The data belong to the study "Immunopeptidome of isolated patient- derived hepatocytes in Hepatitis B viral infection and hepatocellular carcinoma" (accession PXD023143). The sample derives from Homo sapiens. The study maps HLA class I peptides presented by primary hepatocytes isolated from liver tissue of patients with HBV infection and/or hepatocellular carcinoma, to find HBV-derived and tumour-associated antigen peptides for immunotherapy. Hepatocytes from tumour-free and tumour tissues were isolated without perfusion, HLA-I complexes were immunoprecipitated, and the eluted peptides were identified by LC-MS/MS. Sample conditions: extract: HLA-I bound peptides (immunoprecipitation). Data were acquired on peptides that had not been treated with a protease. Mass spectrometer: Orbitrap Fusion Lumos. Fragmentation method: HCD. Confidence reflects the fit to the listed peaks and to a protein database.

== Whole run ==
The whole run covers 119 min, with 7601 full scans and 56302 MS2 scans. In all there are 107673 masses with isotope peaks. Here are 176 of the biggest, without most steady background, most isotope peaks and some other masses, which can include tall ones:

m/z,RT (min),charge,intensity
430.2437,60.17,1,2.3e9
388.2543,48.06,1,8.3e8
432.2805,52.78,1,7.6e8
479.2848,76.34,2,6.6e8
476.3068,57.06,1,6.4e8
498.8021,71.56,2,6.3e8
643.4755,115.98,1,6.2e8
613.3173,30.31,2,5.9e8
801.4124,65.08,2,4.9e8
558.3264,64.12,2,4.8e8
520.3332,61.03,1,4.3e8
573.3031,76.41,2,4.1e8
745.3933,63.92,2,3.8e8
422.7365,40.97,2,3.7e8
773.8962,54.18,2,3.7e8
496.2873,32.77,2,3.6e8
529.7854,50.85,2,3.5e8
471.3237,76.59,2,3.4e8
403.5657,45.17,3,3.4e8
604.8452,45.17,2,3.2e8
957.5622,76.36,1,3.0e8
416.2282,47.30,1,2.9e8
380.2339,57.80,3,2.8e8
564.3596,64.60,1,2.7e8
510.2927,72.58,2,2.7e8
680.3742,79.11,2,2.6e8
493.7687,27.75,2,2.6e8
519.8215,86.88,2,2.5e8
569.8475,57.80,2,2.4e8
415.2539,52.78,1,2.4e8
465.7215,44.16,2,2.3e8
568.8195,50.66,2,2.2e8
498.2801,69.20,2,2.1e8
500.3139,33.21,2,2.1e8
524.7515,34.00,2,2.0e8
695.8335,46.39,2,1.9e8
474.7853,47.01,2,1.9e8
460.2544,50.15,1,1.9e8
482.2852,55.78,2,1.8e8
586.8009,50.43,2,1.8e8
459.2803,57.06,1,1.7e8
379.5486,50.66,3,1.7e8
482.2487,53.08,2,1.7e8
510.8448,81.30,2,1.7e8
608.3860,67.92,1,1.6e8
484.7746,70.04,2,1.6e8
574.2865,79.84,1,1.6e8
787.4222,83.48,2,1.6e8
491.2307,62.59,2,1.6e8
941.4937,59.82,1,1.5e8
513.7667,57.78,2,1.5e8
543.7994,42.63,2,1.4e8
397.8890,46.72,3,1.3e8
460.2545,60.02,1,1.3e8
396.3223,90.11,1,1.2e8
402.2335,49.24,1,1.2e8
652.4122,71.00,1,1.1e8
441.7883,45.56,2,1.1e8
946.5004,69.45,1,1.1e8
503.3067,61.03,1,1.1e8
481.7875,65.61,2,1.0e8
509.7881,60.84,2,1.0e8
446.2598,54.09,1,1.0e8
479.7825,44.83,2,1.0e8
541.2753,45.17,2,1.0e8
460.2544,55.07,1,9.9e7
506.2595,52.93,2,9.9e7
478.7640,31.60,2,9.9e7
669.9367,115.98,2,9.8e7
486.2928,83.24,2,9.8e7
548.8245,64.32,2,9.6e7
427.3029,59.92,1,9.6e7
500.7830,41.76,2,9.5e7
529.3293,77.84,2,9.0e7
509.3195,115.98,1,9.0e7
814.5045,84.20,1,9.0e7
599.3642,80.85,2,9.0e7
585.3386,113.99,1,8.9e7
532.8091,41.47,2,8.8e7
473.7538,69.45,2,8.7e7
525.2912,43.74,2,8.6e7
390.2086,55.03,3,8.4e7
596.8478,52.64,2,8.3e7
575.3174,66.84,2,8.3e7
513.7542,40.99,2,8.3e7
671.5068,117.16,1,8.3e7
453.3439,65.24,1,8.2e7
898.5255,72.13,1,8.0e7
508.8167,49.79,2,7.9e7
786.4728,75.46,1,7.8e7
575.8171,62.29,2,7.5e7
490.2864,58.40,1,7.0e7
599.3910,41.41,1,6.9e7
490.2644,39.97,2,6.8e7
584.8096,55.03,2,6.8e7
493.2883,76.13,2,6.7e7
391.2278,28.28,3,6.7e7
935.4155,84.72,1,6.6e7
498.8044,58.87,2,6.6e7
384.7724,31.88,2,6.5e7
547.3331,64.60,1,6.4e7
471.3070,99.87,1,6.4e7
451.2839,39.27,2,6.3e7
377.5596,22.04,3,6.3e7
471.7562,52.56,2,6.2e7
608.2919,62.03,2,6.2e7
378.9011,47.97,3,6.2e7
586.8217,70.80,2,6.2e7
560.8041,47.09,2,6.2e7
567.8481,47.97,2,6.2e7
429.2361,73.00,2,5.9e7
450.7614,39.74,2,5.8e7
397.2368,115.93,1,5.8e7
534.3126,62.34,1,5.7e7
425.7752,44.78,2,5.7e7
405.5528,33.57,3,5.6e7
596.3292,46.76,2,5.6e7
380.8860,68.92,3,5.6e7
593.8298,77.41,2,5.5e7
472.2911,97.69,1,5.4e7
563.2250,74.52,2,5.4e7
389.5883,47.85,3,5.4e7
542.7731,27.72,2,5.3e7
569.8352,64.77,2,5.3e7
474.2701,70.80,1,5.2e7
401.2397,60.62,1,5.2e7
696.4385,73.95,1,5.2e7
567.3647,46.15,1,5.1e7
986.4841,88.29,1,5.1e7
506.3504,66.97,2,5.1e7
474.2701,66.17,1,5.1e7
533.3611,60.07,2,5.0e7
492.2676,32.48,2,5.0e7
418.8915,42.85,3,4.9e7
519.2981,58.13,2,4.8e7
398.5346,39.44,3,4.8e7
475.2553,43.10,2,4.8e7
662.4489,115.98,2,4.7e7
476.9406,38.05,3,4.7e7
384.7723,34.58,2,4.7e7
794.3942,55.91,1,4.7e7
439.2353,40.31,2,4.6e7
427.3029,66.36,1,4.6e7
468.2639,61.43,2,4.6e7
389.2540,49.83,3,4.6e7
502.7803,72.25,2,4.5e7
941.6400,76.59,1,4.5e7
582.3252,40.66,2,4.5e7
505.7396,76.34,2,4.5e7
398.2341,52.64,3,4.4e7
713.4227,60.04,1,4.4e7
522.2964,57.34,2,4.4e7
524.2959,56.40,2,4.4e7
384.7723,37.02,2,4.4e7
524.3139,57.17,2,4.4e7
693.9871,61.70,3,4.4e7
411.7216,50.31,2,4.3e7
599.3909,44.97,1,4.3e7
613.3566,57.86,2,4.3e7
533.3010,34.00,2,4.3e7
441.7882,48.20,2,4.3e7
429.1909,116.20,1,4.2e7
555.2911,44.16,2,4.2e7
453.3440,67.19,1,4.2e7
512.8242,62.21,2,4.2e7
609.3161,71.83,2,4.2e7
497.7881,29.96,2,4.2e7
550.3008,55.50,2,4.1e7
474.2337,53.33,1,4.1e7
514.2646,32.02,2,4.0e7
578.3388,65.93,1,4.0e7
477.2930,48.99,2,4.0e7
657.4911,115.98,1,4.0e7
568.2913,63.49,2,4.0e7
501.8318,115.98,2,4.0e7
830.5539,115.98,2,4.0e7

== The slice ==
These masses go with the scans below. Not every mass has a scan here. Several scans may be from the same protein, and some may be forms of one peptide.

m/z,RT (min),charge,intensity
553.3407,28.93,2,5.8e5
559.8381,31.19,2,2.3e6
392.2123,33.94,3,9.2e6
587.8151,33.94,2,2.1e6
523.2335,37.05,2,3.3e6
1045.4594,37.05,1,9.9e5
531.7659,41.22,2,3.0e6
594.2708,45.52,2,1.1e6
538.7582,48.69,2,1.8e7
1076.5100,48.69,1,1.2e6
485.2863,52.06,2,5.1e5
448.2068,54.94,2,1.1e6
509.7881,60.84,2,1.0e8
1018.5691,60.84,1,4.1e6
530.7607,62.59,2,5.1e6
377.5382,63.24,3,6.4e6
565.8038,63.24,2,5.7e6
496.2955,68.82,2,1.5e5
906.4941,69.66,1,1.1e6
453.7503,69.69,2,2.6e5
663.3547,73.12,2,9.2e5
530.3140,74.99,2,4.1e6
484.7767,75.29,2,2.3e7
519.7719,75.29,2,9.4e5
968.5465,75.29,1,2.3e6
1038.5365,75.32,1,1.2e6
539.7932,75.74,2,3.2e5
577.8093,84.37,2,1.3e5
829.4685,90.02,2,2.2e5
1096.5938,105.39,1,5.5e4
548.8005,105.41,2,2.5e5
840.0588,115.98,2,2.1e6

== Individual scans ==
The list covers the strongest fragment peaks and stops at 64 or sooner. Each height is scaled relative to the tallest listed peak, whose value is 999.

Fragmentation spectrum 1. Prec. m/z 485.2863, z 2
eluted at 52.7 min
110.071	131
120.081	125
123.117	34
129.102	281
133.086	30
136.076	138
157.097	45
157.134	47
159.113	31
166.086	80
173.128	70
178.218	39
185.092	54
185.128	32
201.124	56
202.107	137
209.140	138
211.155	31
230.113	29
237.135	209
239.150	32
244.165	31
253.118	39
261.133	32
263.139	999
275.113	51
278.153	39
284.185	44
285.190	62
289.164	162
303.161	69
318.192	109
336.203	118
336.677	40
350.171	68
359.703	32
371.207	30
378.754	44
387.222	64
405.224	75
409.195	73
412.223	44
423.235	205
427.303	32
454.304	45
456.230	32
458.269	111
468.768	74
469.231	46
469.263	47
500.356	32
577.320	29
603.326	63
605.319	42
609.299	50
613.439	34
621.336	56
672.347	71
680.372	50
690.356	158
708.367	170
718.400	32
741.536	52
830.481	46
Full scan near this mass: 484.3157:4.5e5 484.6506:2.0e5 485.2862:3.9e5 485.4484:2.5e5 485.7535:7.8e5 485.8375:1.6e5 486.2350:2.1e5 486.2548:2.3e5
Candidate: no peptide assigned

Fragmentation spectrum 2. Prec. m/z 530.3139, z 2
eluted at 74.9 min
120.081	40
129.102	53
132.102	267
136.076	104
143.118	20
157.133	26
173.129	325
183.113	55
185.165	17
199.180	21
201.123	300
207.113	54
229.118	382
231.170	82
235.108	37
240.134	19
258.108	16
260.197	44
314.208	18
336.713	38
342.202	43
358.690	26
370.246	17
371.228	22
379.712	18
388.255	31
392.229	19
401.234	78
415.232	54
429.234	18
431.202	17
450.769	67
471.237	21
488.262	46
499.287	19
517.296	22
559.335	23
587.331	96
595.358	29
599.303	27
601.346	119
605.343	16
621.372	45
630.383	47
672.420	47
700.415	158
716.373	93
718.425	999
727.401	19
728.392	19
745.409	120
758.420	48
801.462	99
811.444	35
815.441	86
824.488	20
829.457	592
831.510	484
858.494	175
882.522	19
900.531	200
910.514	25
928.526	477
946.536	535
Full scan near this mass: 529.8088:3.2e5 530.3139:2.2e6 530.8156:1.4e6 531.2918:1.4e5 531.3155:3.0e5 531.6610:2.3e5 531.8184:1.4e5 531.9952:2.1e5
Candidate: IDLPRYAVL (firm)
Annotation: {"132.102": "y1 +L", "231.170": "y2 +V", "621.372": "y5 +RYA", "718.425": "y6 +P", "831.510": "y7 +L", "946.536": "y8 +D", "229.118": "b2 +ID", "342.202": "b3 +L", "595.358": "b5 +PR", "758.420": "b6 +Y", "379.712": "b6++", "829.457": "b7 +A", "415.232": "b7++", "928.526": "b8 +V", "811.444": "b7-H2O", "910.514": "b8-H2O", "201.123": "a2", "314.208": "a3", "801.462": "a7", "900.531": "a8", "207.113": "YA-CO internal", "235.108": "YA internal", "488.262": "PRYA internal", "587.331": "PRYAV internal", "136.076": "Imm-Y"}

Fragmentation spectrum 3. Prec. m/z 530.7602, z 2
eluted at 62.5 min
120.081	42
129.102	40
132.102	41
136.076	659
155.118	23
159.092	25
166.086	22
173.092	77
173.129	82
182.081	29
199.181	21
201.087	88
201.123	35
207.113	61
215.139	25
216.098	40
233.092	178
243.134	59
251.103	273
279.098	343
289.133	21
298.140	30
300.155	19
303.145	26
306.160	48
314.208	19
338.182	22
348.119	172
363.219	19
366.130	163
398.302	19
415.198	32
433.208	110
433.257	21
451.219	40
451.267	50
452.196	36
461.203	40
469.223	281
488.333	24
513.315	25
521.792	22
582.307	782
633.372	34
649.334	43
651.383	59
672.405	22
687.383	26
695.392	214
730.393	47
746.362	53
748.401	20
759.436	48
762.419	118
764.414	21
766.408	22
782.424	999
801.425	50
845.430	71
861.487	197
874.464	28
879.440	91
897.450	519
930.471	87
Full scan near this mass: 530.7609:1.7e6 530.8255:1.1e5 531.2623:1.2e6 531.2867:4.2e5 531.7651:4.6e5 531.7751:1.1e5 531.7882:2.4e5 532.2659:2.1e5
Candidate: YDSIIYRM (firm)
Annotation: {"306.160": "y2 +RM", "469.223": "y3 +Y", "582.307": "y4 +I", "695.392": "y5 +I", "782.424": "y6 +S", "897.450": "y7 +D", "279.098": "b2 +YD", "366.130": "b3 +S", "289.133": "y2-NH3", "452.196": "y3-NH3", "764.414": "y6-H2O", "879.440": "y7-H2O", "348.119": "b3-H2O", "461.203": "b4-H2O", "251.103": "a2", "173.129": "SI-CO internal", "201.123": "SI internal", "314.208": "SII internal", "433.257": "IYR internal", "136.076": "Imm-Y"}

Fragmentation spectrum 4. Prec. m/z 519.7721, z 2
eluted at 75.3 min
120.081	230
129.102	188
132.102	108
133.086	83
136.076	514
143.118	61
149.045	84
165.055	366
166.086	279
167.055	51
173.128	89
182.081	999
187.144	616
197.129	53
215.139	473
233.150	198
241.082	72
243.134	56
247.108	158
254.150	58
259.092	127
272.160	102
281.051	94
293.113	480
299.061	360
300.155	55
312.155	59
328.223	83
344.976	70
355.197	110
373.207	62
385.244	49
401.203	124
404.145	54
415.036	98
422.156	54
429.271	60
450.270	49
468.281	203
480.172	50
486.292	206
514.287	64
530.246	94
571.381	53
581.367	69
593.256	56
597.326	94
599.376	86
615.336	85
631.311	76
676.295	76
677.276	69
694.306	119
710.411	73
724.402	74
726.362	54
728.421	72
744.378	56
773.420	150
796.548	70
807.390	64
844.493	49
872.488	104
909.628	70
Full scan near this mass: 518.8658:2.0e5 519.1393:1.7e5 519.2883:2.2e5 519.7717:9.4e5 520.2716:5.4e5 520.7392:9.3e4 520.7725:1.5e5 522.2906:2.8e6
Candidate: TLITGLEEY (firm)
Annotation: {"182.081": "y1 +Y", "215.139": "b2 +TL", "328.223": "b3 +I", "429.271": "b4 +T", "486.292": "b5 +G", "599.376": "b6 +L", "728.421": "b7 +E", "293.113": "y2-H2O", "422.156": "y3-H2O", "197.129": "b2-H2O", "468.281": "b5-H2O", "581.367": "b6-H2O", "710.411": "b7-H2O", "187.144": "a2", "571.381": "a6", "241.082": "EE-H2O internal", "243.134": "LE internal", "254.150": "ITG-H2O internal", "259.092": "EE internal", "272.160": "ITG internal", "300.155": "GLE internal", "385.244": "LITG internal", "401.203": "TGLE internal", "136.076": "Imm-Y"}

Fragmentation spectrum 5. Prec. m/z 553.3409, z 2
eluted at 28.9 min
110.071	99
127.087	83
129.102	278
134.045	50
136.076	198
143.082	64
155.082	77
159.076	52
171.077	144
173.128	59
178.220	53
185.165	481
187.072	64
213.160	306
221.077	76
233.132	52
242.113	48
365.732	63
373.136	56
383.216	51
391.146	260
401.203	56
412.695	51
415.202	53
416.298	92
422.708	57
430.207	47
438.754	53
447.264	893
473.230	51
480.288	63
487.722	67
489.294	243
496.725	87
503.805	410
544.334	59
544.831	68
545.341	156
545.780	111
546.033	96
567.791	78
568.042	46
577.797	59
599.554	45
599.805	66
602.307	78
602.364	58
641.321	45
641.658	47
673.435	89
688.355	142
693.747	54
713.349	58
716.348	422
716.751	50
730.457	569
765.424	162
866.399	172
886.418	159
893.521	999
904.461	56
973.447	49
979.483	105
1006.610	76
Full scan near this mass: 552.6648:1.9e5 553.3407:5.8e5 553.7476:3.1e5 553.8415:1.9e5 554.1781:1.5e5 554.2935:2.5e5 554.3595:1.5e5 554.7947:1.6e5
Candidate: VLYGKELRK (firm)
Annotation: {"416.298": "y3 +LRK", "545.341": "y4 +E", "673.435": "y5 +K", "730.457": "y6 +G", "365.732": "y6++", "893.521": "y7 +Y", "447.264": "y7++", "1006.610": "y8 +L", "503.805": "y8++", "213.160": "b2 +VL", "480.288": "b8++", "129.102": "y1-H2O", "438.754": "y7-NH3++", "185.165": "a2", "544.334": "prec-H2O++", "544.831": "prec-NH3++", "136.076": "Imm-Y"}

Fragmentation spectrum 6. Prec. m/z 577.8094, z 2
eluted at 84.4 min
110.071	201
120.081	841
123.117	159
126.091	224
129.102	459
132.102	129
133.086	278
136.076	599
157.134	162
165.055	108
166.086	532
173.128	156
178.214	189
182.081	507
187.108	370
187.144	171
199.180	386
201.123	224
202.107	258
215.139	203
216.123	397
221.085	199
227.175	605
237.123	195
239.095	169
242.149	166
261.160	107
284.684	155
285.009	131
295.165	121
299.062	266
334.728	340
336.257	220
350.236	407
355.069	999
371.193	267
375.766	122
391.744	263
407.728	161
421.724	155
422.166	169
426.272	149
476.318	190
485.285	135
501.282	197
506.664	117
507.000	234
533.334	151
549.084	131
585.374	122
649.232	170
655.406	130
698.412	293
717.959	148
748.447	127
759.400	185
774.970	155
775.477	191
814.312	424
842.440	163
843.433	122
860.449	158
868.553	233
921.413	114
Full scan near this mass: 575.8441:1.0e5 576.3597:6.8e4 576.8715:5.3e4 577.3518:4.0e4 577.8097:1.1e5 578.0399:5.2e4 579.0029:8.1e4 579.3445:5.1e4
Candidate: IQEIFQTLY (firm)
Annotation: {"182.081": "y1 +Y", "295.165": "y2 +L", "242.149": "b2 +IQ", "371.193": "b3 +E", "759.400": "b6 +IFQ", "860.449": "b7 +T", "842.440": "b7-H2O", "843.433": "b7-NH3", "120.081": "Imm-F", "136.076": "Imm-Y"}

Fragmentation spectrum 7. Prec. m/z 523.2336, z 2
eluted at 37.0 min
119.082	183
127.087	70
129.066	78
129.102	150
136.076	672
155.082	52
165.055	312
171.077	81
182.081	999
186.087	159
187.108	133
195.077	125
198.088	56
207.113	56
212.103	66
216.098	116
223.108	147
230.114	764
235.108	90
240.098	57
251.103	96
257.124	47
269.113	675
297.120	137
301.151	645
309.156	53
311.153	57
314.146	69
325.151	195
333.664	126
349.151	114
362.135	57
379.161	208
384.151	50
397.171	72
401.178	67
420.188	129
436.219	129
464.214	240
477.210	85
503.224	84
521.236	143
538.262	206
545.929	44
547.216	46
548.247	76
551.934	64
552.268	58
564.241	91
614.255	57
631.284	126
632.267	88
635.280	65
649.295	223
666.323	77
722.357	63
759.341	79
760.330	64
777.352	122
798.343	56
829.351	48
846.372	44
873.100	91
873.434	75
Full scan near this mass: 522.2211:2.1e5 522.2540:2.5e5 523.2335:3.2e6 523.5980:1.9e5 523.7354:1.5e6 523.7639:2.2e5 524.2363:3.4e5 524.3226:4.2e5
Candidate: TQAYGQQSY (firm)
Annotation: {"182.081": "y1 +Y", "269.113": "y2 +S", "397.171": "y3 +Q", "230.114": "b2 +TQ", "301.151": "b3 +A", "464.214": "b4 +Y", "521.236": "b5 +G", "649.295": "b6 +Q", "777.352": "b7 +Q", "251.103": "y2-H2O", "379.161": "y3-H2O", "564.241": "y5-H2O", "798.343": "y7-H2O", "212.103": "b2-H2O", "503.224": "b5-H2O", "631.284": "b6-H2O", "632.267": "b6-NH3", "759.341": "b7-H2O", "760.330": "b7-NH3", "846.372": "b8-H2O", "436.219": "a4", "186.087": "GQ internal", "198.088": "QS-H2O internal", "207.113": "AY-CO internal", "216.098": "QS internal", "235.108": "AY internal", "257.124": "QQ internal", "314.146": "GQQ internal", "349.151": "YGQ internal", "401.178": "GQQS internal", "420.188": "QAYG internal", "477.210": "YGQQ internal", "136.076": "Imm-Y"}

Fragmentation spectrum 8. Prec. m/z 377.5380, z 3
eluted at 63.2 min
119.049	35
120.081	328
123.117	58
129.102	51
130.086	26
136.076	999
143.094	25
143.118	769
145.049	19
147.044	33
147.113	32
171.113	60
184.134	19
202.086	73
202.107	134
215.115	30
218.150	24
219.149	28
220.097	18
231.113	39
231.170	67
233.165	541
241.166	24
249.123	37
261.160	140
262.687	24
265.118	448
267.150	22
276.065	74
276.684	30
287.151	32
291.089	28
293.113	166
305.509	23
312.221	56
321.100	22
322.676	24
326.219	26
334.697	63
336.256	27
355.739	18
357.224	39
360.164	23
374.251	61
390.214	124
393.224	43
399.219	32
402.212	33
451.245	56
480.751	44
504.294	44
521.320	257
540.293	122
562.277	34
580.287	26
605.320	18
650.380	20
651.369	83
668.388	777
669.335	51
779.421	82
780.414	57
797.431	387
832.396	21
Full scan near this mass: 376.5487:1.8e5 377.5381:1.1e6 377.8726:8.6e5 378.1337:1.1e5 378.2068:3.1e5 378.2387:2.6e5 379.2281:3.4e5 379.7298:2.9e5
Candidate: GLYEFFRAK (firm)
Annotation: {"147.113": "y1 +K", "218.150": "y2 +A", "374.251": "y3 +R", "521.320": "y4 +F", "668.388": "y5 +F", "334.697": "y5++", "797.431": "y6 +E", "399.219": "y6++", "480.751": "y7++ +Y", "171.113": "b2 +GL", "129.102": "y1-H2O", "130.086": "y1-NH3", "357.224": "y3-NH3", "504.294": "y4-NH3", "779.421": "y6-H2O", "390.214": "y6-H2O++", "143.118": "a2", "265.118": "YE-CO internal", "293.113": "YE internal", "451.245": "FFR internal", "580.287": "EFFR internal", "120.081": "Imm-F", "136.076": "Imm-Y"}

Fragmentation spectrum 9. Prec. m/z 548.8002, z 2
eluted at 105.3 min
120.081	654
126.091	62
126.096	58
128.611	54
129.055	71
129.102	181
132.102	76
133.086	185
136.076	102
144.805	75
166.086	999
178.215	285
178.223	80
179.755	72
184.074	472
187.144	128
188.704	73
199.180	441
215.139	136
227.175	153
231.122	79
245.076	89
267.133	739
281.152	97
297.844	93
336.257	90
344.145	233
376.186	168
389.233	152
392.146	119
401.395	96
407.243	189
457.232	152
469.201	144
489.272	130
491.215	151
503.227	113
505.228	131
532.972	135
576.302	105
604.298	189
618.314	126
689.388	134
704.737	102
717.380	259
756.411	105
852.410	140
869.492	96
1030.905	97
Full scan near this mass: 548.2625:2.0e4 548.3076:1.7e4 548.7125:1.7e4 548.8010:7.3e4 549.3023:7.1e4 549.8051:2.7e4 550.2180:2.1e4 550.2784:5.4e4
Candidate: ILFDEVLTF (firm)
Annotation: {"166.086": "y1 +F", "267.133": "y2 +T", "227.175": "b2 +IL", "489.272": "b4 +FD", "618.314": "b5 +E", "717.380": "b6 +V", "852.410": "y7-H2O", "199.180": "a2", "689.388": "a6", "187.144": "LT-CO internal", "215.139": "LT internal", "245.076": "DE internal", "344.145": "DEV internal", "376.186": "LFD internal", "392.146": "FDE internal", "457.232": "DEVL internal", "491.215": "FDEV internal", "505.228": "LFDE internal", "120.081": "Imm-F"}

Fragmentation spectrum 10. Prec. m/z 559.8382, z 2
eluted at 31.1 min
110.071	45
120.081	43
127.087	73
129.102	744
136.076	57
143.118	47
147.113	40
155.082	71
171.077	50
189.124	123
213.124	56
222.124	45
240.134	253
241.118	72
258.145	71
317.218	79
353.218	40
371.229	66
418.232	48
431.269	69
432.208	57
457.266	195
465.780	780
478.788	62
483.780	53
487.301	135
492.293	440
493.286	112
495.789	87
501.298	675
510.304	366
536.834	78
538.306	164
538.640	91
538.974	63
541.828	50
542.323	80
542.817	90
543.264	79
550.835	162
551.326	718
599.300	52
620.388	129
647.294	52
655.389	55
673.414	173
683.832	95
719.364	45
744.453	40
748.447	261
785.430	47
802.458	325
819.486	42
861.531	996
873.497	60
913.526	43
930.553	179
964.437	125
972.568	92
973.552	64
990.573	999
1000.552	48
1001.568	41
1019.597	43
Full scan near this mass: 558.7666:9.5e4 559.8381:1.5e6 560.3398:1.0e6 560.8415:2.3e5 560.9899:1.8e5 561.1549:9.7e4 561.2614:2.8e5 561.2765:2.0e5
Candidate: KELQRFKAV (firm)
Annotation: {"189.124": "y2 +AV", "317.218": "y3 +K", "620.388": "y5 +RF", "748.447": "y6 +Q", "861.531": "y7 +L", "431.269": "y7++", "990.573": "y8 +E", "495.789": "y8++", "258.145": "b2 +KE", "371.229": "b3 +L", "655.389": "b5 +QR", "802.458": "b6 +F", "930.553": "b7 +K", "465.780": "b7++", "501.298": "b8++ +A", "972.568": "y8-H2O", "973.552": "y8-NH3", "240.134": "b2-H2O", "241.118": "b2-NH3", "353.218": "b3-H2O", "785.430": "b6-NH3", "913.526": "b7-NH3", "457.266": "b7-NH3++", "492.293": "b8-H2O++", "550.835": "prec-H2O++", "551.326": "prec-NH3++", "120.081": "Imm-F"}

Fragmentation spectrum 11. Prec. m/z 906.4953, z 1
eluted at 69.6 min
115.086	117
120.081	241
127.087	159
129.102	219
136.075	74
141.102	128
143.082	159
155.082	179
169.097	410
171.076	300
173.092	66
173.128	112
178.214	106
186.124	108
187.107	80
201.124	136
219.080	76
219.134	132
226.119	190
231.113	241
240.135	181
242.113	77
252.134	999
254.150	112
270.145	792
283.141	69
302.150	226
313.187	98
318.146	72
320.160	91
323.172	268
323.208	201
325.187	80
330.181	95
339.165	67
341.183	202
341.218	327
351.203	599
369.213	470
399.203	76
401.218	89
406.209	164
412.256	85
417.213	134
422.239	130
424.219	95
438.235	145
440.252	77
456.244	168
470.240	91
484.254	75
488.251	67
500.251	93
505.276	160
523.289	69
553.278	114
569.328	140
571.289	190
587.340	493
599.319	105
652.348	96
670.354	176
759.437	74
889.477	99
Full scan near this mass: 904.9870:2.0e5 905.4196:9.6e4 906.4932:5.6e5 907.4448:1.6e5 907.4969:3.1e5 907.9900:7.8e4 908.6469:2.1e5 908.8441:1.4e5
Candidate: FTAPATVSL (firm)
Annotation: {"219.134": "y2 +SL", "587.340": "y6", "320.160": "b3 +FTA", "417.213": "b4 +P", "488.251": "b5 +A", "201.124": "y2-H2O", "569.328": "y6-H2O", "399.203": "b4-H2O", "470.240": "b5-H2O", "571.289": "b6-H2O", "670.354": "b7-H2O", "889.477": "prec-NH3", "120.081": "Imm-F"}

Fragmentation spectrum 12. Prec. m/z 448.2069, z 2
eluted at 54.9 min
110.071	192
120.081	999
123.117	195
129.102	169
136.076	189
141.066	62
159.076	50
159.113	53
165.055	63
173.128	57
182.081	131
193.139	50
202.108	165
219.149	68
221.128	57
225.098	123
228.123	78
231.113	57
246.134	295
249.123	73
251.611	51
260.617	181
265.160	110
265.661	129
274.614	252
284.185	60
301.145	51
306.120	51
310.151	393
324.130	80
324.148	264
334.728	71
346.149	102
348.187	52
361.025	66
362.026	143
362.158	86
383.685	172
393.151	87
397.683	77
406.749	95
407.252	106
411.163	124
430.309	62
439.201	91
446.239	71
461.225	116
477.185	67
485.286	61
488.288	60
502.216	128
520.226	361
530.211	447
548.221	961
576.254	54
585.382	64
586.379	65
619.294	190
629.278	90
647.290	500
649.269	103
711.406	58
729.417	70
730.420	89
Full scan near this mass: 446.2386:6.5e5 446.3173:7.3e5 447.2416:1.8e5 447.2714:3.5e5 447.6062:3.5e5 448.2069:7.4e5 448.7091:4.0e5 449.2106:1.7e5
Candidate: unassigned

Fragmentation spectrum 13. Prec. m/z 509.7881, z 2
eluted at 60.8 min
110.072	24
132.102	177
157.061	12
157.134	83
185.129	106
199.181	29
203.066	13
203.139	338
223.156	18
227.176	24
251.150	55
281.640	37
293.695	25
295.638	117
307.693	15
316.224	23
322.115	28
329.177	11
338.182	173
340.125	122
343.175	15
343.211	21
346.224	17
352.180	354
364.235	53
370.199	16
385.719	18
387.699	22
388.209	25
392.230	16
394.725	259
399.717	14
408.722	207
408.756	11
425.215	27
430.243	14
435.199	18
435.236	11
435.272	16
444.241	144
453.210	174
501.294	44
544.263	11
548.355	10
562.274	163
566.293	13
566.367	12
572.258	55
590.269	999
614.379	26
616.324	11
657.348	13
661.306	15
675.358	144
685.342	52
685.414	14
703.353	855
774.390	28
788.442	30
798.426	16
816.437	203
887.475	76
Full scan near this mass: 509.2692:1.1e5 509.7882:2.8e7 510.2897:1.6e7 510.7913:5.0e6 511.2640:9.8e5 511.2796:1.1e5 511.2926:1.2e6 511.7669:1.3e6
Candidate: SDHIHIIAL (firm)
Annotation: {"132.102": "y1 +L", "203.139": "y2 +A", "316.224": "y3 +I", "566.367": "y5 +HI", "408.756": "y7++ +HI", "203.066": "b2 +SD", "340.125": "b3 +H", "453.210": "b4 +I", "590.269": "b5 +H", "295.638": "b5++", "703.353": "b6 +I", "352.180": "b6++", "816.437": "b7 +I", "408.722": "b7++", "887.475": "b8 +A", "444.241": "b8++", "185.129": "y2-H2O", "322.115": "b3-H2O", "435.199": "b4-H2O", "572.258": "b5-H2O", "685.342": "b6-H2O", "343.175": "b6-H2O++", "798.426": "b7-H2O", "399.717": "b7-H2O++", "435.236": "b8-H2O++", "425.215": "a4", "562.274": "a5", "675.358": "a6", "788.442": "a7", "199.181": "II-CO internal", "223.156": "HI-CO internal", "227.176": "II internal", "251.150": "HI internal", "364.235": "IHI internal", "388.209": "HIH internal", "435.272": "HIIA internal", "501.294": "HIHI internal", "110.072": "Imm-H"}

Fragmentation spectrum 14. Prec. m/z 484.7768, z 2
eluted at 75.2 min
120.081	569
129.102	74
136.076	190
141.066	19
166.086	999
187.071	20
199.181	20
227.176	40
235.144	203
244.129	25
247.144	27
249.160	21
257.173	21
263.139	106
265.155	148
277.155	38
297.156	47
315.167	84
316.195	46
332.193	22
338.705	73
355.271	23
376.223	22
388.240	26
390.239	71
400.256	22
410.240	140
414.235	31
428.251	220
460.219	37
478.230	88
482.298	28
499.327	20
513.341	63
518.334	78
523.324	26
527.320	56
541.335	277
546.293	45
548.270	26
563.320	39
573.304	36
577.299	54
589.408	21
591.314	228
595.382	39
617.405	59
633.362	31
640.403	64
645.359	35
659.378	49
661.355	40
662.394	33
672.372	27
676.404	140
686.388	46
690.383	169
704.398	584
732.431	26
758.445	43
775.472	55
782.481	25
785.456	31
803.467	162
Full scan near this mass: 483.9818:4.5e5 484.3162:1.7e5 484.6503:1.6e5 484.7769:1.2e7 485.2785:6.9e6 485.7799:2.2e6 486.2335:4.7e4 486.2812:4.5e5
Candidate: ADKLIYVF (firm)
Annotation: {"166.086": "y1 +F", "265.155": "y2 +V", "782.481": "y6", "187.071": "b2 +AD", "315.167": "b3 +K", "428.251": "b4 +L", "541.335": "b5 +I", "704.398": "b6 +Y", "803.467": "b7 +V", "247.144": "y2-H2O", "297.156": "b3-H2O", "410.240": "b4-H2O", "523.324": "b5-H2O", "686.388": "b6-H2O", "785.456": "b7-H2O", "400.256": "a4", "513.341": "a5", "676.404": "a6", "775.472": "a7", "199.181": "LI-CO internal", "227.176": "LI internal", "235.144": "YV-CO internal", "244.129": "DK internal", "249.160": "IY-CO internal", "263.139": "YV internal", "277.155": "IY internal", "355.271": "KLI internal", "376.223": "IYV internal", "390.239": "LIY internal", "518.334": "KLIY internal", "120.081": "Imm-F", "136.076": "Imm-Y"}

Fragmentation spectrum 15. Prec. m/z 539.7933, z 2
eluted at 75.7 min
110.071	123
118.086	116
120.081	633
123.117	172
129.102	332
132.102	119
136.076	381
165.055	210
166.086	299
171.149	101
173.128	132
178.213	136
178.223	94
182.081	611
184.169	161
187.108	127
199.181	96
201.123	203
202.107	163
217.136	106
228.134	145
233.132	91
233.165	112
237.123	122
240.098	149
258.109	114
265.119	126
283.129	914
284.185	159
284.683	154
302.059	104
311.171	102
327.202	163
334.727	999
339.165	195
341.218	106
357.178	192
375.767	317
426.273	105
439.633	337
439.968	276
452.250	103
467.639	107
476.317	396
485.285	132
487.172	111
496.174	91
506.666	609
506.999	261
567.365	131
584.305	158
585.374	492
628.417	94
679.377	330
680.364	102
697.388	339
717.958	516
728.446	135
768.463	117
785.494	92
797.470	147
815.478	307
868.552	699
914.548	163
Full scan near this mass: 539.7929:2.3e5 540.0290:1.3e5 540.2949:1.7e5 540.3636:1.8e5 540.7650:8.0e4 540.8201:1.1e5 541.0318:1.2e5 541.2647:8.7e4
Candidate: EQVINLVTY (firm)
Annotation: {"182.081": "y1 +Y", "283.129": "y2 +T", "258.109": "b2 +EQ", "357.178": "b3 +V", "584.305": "b5 +IN", "697.388": "b6 +L", "265.119": "y2-H2O", "240.098": "b2-H2O", "339.165": "b3-H2O", "452.250": "b4-H2O", "679.377": "b6-H2O", "680.364": "b6-NH3", "327.202": "VIN internal", "341.218": "QVI internal", "136.076": "Imm-Y"}

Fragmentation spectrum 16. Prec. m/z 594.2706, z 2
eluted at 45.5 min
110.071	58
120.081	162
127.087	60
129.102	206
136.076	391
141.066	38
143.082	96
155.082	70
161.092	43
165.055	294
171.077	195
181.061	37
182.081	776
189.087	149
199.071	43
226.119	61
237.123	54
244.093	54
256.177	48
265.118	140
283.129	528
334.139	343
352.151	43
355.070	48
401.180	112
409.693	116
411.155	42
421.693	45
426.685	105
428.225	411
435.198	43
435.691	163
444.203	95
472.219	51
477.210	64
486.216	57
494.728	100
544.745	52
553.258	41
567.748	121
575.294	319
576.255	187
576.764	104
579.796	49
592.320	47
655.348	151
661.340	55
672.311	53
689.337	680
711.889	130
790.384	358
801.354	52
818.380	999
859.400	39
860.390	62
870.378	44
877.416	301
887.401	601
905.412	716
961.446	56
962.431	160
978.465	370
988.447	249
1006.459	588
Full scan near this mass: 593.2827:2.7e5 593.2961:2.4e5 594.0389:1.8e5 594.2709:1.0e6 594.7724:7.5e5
Candidate: RVGDFNESTY (firm)
Annotation: {"182.081": "y1 +Y", "283.129": "y2 +T", "256.177": "b2 +RV", "428.225": "b4 +GD", "575.294": "b5 +F", "689.337": "b6 +N", "818.380": "b7 +E", "409.693": "b7++", "905.412": "b8 +S", "1006.459": "b9 +T", "265.118": "y2-H2O", "352.151": "y3-H2O", "672.311": "b6-NH3", "801.354": "b7-NH3", "401.180": "b7-NH3++", "887.401": "b8-H2O", "444.203": "b8-H2O++", "988.447": "b9-H2O", "494.728": "b9-H2O++", "661.340": "a6", "790.384": "a7", "877.416": "a8", "978.465": "a9", "161.092": "ST-CO internal", "171.077": "ST-H2O internal", "189.087": "ST internal", "244.093": "NE internal", "120.081": "Imm-F", "136.076": "Imm-Y"}

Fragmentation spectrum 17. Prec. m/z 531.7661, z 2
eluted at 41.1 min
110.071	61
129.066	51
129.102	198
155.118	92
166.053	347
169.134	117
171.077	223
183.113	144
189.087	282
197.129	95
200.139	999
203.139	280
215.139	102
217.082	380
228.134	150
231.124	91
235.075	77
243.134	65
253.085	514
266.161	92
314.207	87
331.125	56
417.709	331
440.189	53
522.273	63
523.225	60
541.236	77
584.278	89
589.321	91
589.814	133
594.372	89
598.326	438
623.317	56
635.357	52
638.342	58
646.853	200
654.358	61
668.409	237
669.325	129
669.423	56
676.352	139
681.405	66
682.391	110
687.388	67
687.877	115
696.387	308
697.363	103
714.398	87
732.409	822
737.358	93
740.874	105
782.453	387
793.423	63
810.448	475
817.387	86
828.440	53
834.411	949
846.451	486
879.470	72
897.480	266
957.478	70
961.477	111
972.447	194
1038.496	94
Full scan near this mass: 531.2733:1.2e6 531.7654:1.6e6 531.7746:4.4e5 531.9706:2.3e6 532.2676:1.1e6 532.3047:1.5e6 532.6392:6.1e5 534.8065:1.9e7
Candidate: TDNPRLLSM[Oxidation] (firm)
Annotation: {"166.053": "y1 +M[Oxidation]", "253.085": "y2 +S", "635.357": "y5 +RLL", "732.409": "y6 +P", "846.451": "y7 +N", "961.477": "y8 +D", "217.082": "b2 +TD", "331.125": "b3 +N", "584.278": "b5 +PR", "697.363": "b6 +L", "810.448": "b7 +L", "897.480": "b8 +S", "235.075": "y2-H2O", "668.409": "y6-CH4SO", "714.398": "y6-H2O", "828.440": "y7-H2O", "793.423": "b7-NH3", "879.470": "b8-H2O", "189.087": "a2", "782.453": "a7", "314.207": "LLS internal"}

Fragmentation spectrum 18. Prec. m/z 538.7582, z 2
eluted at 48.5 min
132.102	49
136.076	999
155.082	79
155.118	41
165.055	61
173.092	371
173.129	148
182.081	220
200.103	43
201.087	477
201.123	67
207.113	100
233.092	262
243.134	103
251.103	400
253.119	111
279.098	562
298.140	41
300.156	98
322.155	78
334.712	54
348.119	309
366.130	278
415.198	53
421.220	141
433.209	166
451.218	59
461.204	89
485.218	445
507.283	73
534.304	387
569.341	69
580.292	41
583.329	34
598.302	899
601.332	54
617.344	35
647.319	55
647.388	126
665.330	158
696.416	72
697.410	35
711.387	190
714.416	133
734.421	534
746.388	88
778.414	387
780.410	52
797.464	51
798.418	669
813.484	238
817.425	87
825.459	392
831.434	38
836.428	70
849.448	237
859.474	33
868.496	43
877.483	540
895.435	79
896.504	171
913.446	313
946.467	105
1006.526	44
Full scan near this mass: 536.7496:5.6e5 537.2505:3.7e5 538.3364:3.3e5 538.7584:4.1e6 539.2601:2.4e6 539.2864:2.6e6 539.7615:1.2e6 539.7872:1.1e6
Against scan 3, this peptide measures about 16.00 Da heavier. The peaks in common include scan 3's b2 and b3. Moved by the same mass: that scan's y2 to 322.155, y3 to 485.218, y4 to 598.302, y5 to 711.387, y6 to 798.418.
Candidate: YDSIIYRM[Oxidation] (firm)
Annotation: {"322.155": "y2 +RM[Oxidation]", "485.218": "y3 +Y", "598.302": "y4 +I", "711.387": "y5 +I", "798.418": "y6 +S", "913.446": "y7 +D", "279.098": "b2 +YD", "366.130": "b3 +S", "421.220": "y3-CH4SO", "534.304": "y4-CH4SO", "580.292": "y4-H2O", "647.388": "y5-CH4SO", "734.421": "y6-CH4SO", "780.410": "y6-H2O", "849.448": "y7-CH4SO", "895.435": "y7-H2O", "348.119": "b3-H2O", "461.204": "b4-H2O", "251.103": "a2", "173.129": "SI-CO internal", "201.123": "SI internal", "136.076": "Imm-Y"}

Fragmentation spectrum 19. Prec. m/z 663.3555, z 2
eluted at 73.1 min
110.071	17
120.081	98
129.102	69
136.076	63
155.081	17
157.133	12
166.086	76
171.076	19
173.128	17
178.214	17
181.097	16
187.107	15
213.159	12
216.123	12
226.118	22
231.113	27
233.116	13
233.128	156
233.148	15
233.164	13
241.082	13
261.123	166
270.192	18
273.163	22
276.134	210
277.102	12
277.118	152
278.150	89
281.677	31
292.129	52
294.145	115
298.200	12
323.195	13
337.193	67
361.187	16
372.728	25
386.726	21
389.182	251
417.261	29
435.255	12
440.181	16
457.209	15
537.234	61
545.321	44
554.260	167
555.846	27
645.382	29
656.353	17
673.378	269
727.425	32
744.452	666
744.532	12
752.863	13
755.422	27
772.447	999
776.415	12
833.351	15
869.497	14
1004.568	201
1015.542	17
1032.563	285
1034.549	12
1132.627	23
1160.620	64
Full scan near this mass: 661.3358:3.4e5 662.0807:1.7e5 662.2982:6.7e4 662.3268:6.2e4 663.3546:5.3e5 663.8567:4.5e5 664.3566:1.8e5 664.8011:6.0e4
Candidate: RLFQQVPYQF (firm)
Annotation: {"166.086": "y1 +F", "294.145": "y2 +Q", "457.209": "y3 +Y", "554.260": "y4 +P", "270.192": "b2 +RL", "417.261": "b3 +F", "545.321": "b4 +Q", "673.378": "b5 +Q", "337.193": "b5++", "772.447": "b6 +V", "386.726": "b6++", "869.497": "b7 +P", "435.255": "b7++", "1032.563": "b8 +Y", "1160.620": "b9 +Q", "276.134": "y2-H2O", "277.118": "y2-NH3", "440.181": "y3-NH3", "537.234": "y4-NH3", "656.353": "b5-NH3", "755.422": "b6-NH3", "1015.542": "b8-NH3", "645.382": "a5", "744.452": "a6", "1004.568": "a8", "1132.627": "a9", "233.128": "PY-CO internal", "261.123": "PY internal", "292.129": "YQ internal", "389.182": "PYQ internal", "120.081": "Imm-F", "136.076": "Imm-Y"}

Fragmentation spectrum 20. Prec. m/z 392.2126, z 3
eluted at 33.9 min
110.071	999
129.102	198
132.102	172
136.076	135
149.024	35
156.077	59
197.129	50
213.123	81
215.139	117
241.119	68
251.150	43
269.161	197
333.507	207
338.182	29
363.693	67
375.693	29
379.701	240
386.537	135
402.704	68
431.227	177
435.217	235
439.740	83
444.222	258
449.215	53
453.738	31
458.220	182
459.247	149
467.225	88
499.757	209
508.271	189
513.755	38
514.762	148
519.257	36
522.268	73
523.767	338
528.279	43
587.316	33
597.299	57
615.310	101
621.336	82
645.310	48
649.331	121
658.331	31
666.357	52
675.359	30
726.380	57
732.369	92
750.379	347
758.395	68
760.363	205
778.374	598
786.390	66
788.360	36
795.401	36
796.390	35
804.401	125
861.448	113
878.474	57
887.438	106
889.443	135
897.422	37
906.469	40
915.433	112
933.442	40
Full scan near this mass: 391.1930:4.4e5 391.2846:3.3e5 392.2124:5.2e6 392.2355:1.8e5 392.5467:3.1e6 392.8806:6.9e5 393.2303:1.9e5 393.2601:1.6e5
Candidate: KELERSYHL (firm)
Annotation: {"132.102": "y1 +L", "269.161": "y2 +H", "519.257": "y4 +SY", "675.359": "y5 +R", "338.182": "y5++", "804.401": "y6 +E", "402.704": "y6++", "459.247": "y7++ +L", "523.767": "y8++ +E", "906.469": "b7", "453.738": "b7++", "522.268": "b8++ +H", "251.150": "y2-H2O", "658.331": "y5-NH3", "786.390": "y6-H2O", "514.762": "y8-H2O++", "241.119": "b2-NH3", "726.380": "b6-NH3", "363.693": "b6-NH3++", "889.443": "b7-NH3", "513.755": "b8-NH3++", "878.474": "a7", "386.537": "prec-NH3+++", "528.279": "ELER internal", "110.071": "Imm-H", "136.076": "Imm-Y"}

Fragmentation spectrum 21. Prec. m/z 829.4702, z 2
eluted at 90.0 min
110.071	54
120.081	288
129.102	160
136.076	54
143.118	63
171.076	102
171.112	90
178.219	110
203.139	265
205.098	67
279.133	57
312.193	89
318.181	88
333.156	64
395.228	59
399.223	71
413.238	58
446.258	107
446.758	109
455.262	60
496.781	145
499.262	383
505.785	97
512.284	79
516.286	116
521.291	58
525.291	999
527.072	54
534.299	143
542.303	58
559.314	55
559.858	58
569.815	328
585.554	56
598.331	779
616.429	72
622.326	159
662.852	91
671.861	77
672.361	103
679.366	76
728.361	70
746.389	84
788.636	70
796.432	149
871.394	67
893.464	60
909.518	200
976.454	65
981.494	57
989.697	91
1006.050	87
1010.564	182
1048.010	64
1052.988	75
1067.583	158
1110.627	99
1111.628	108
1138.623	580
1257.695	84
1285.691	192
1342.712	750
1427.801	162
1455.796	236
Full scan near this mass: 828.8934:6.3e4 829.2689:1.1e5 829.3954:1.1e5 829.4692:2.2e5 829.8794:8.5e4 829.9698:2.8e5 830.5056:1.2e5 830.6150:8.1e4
Candidate: RQVDVPTLTGAFGILA (firm)
Annotation: {"203.139": "y2 +LA", "499.262": "b4", "598.331": "b5 +V", "796.432": "b7 +PT", "909.518": "b8 +L", "455.262": "b8++", "1010.564": "b9 +T", "505.785": "b9++", "1067.583": "b10 +G", "534.299": "b10++", "1138.623": "b11 +A", "569.815": "b11++", "1285.691": "b12 +F", "1342.712": "b13 +G", "671.861": "b13++", "1455.796": "b14 +I", "446.258": "b8-H2O++", "496.781": "b9-H2O++", "525.291": "b10-H2O++", "662.852": "b13-H2O++", "1110.627": "a11", "1257.695": "a12", "1427.801": "a14", "143.118": "GI-CO internal", "171.112": "GI internal", "205.098": "FG internal", "312.193": "PTL internal", "318.181": "FGI internal", "333.156": "GAFG internal", "413.238": "PTLT internal", "120.081": "Imm-F", "446.758": "b8-H2O++ 13C", "672.361": "b13++ 13C", "1111.628": "a11 13C"}

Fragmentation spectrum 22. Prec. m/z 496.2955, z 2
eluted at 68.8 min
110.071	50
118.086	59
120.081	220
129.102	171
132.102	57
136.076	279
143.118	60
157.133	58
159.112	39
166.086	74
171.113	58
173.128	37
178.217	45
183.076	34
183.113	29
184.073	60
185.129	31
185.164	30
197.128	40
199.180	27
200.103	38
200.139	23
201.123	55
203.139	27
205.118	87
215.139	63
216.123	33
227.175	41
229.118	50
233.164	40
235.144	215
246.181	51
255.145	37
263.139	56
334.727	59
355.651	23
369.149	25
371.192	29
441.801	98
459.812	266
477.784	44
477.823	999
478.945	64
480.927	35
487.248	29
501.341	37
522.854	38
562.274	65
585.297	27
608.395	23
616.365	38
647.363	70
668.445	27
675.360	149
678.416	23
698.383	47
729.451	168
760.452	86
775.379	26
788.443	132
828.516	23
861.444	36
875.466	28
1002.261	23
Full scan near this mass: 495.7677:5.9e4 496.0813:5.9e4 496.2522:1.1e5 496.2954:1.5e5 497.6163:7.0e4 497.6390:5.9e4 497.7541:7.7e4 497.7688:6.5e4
Candidate: YVLDLAAKV (firm)
Annotation: {"118.086": "y1 +V", "246.181": "y2 +K", "501.341": "y5 +LAA", "616.365": "y6 +D", "729.451": "y7 +L", "828.516": "y8 +V", "263.139": "b2 +YV", "235.144": "a2", "371.192": "DLAA internal", "136.076": "Imm-Y"}

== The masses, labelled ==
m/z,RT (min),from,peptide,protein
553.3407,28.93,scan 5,VLYGKELRK,UPB1
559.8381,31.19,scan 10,KELQRFKAV,OTUB1
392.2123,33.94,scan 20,KELERSYHL,SAMD9L
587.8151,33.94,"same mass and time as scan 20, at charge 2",KELERSYHL,SAMD9L
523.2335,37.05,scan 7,TQAYGQQSY,EWSR1
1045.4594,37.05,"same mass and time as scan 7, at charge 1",TQAYGQQSY,EWSR1
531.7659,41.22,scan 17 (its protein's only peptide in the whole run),TDNPRLLSM[Oxidation],REL (rests on one peptide)
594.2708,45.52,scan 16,RVGDFNESTY,UPB1
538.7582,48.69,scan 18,YDSIIYRM[Oxidation],ATP6AP2
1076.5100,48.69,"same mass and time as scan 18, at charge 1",YDSIIYRM[Oxidation],ATP6AP2
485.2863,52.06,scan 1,unknown,-
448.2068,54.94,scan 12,unknown,-
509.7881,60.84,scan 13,SDHIHIIAL,OTUB1
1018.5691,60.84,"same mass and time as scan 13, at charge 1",SDHIHIIAL,OTUB1
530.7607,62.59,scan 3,YDSIIYRM,ATP6AP2
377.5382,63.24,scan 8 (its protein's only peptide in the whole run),GLYEFFRAK,CHERP (rests on one peptide)
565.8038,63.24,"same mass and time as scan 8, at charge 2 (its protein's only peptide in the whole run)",GLYEFFRAK,CHERP (rests on one peptide)
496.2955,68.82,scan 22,YVLDLAAKV,ACLY
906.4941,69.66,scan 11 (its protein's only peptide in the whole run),FTAPATVSL,TMUB2 (rests on one peptide)
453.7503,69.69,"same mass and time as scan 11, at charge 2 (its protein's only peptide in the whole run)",FTAPATVSL,TMUB2 (rests on one peptide)
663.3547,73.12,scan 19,RLFQQVPYQF,PARP9
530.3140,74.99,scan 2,IDLPRYAVL,PPIP5K1
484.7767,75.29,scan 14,ADKLIYVF,PARP9
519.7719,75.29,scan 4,TLITGLEEY,BAG6
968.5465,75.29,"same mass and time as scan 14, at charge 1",ADKLIYVF,PARP9
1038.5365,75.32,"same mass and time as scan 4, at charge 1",TLITGLEEY,BAG6
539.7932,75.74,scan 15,EQVINLVTY,SAMD9L
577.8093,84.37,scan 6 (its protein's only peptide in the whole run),IQEIFQTLY,MCC (rests on one peptide)
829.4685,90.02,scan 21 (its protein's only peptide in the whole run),RQVDVPTLTGAFGILA,ATP5F1D (rests on one peptide)
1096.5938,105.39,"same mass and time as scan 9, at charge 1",ILFDEVLTF,PARP9
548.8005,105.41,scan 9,ILFDEVLTF,PARP9
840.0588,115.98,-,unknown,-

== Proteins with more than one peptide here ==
- Scans 5 and 16: 2 peptides of Beta-ureidopropionase (UPB1, Q9UBR1). These scans cover residues 28-36 and 201-210 of its 384 residues.
- Scans 9, 14 and 19: 3 peptides of Protein mono-ADP-ribosyltransferase PARP9 (PARP9, Q8IXQ6). These scans cover residues 445-453, 702-711 and 755-762 of its 854 residues.
- Scans 10 and 13: 2 peptides of Ubiquitin thioesterase OTUB1 (OTUB1, Q96FW1). These scans cover residues 109-117 and 215-223 of its 271 residues.
- Scans 15 and 20: 2 peptides of Sterile alpha motif domain-containing protein 9-like (SAMD9L, Q8IVG5). These scans cover residues 779-787 and 998-1006 of its 1584 residues.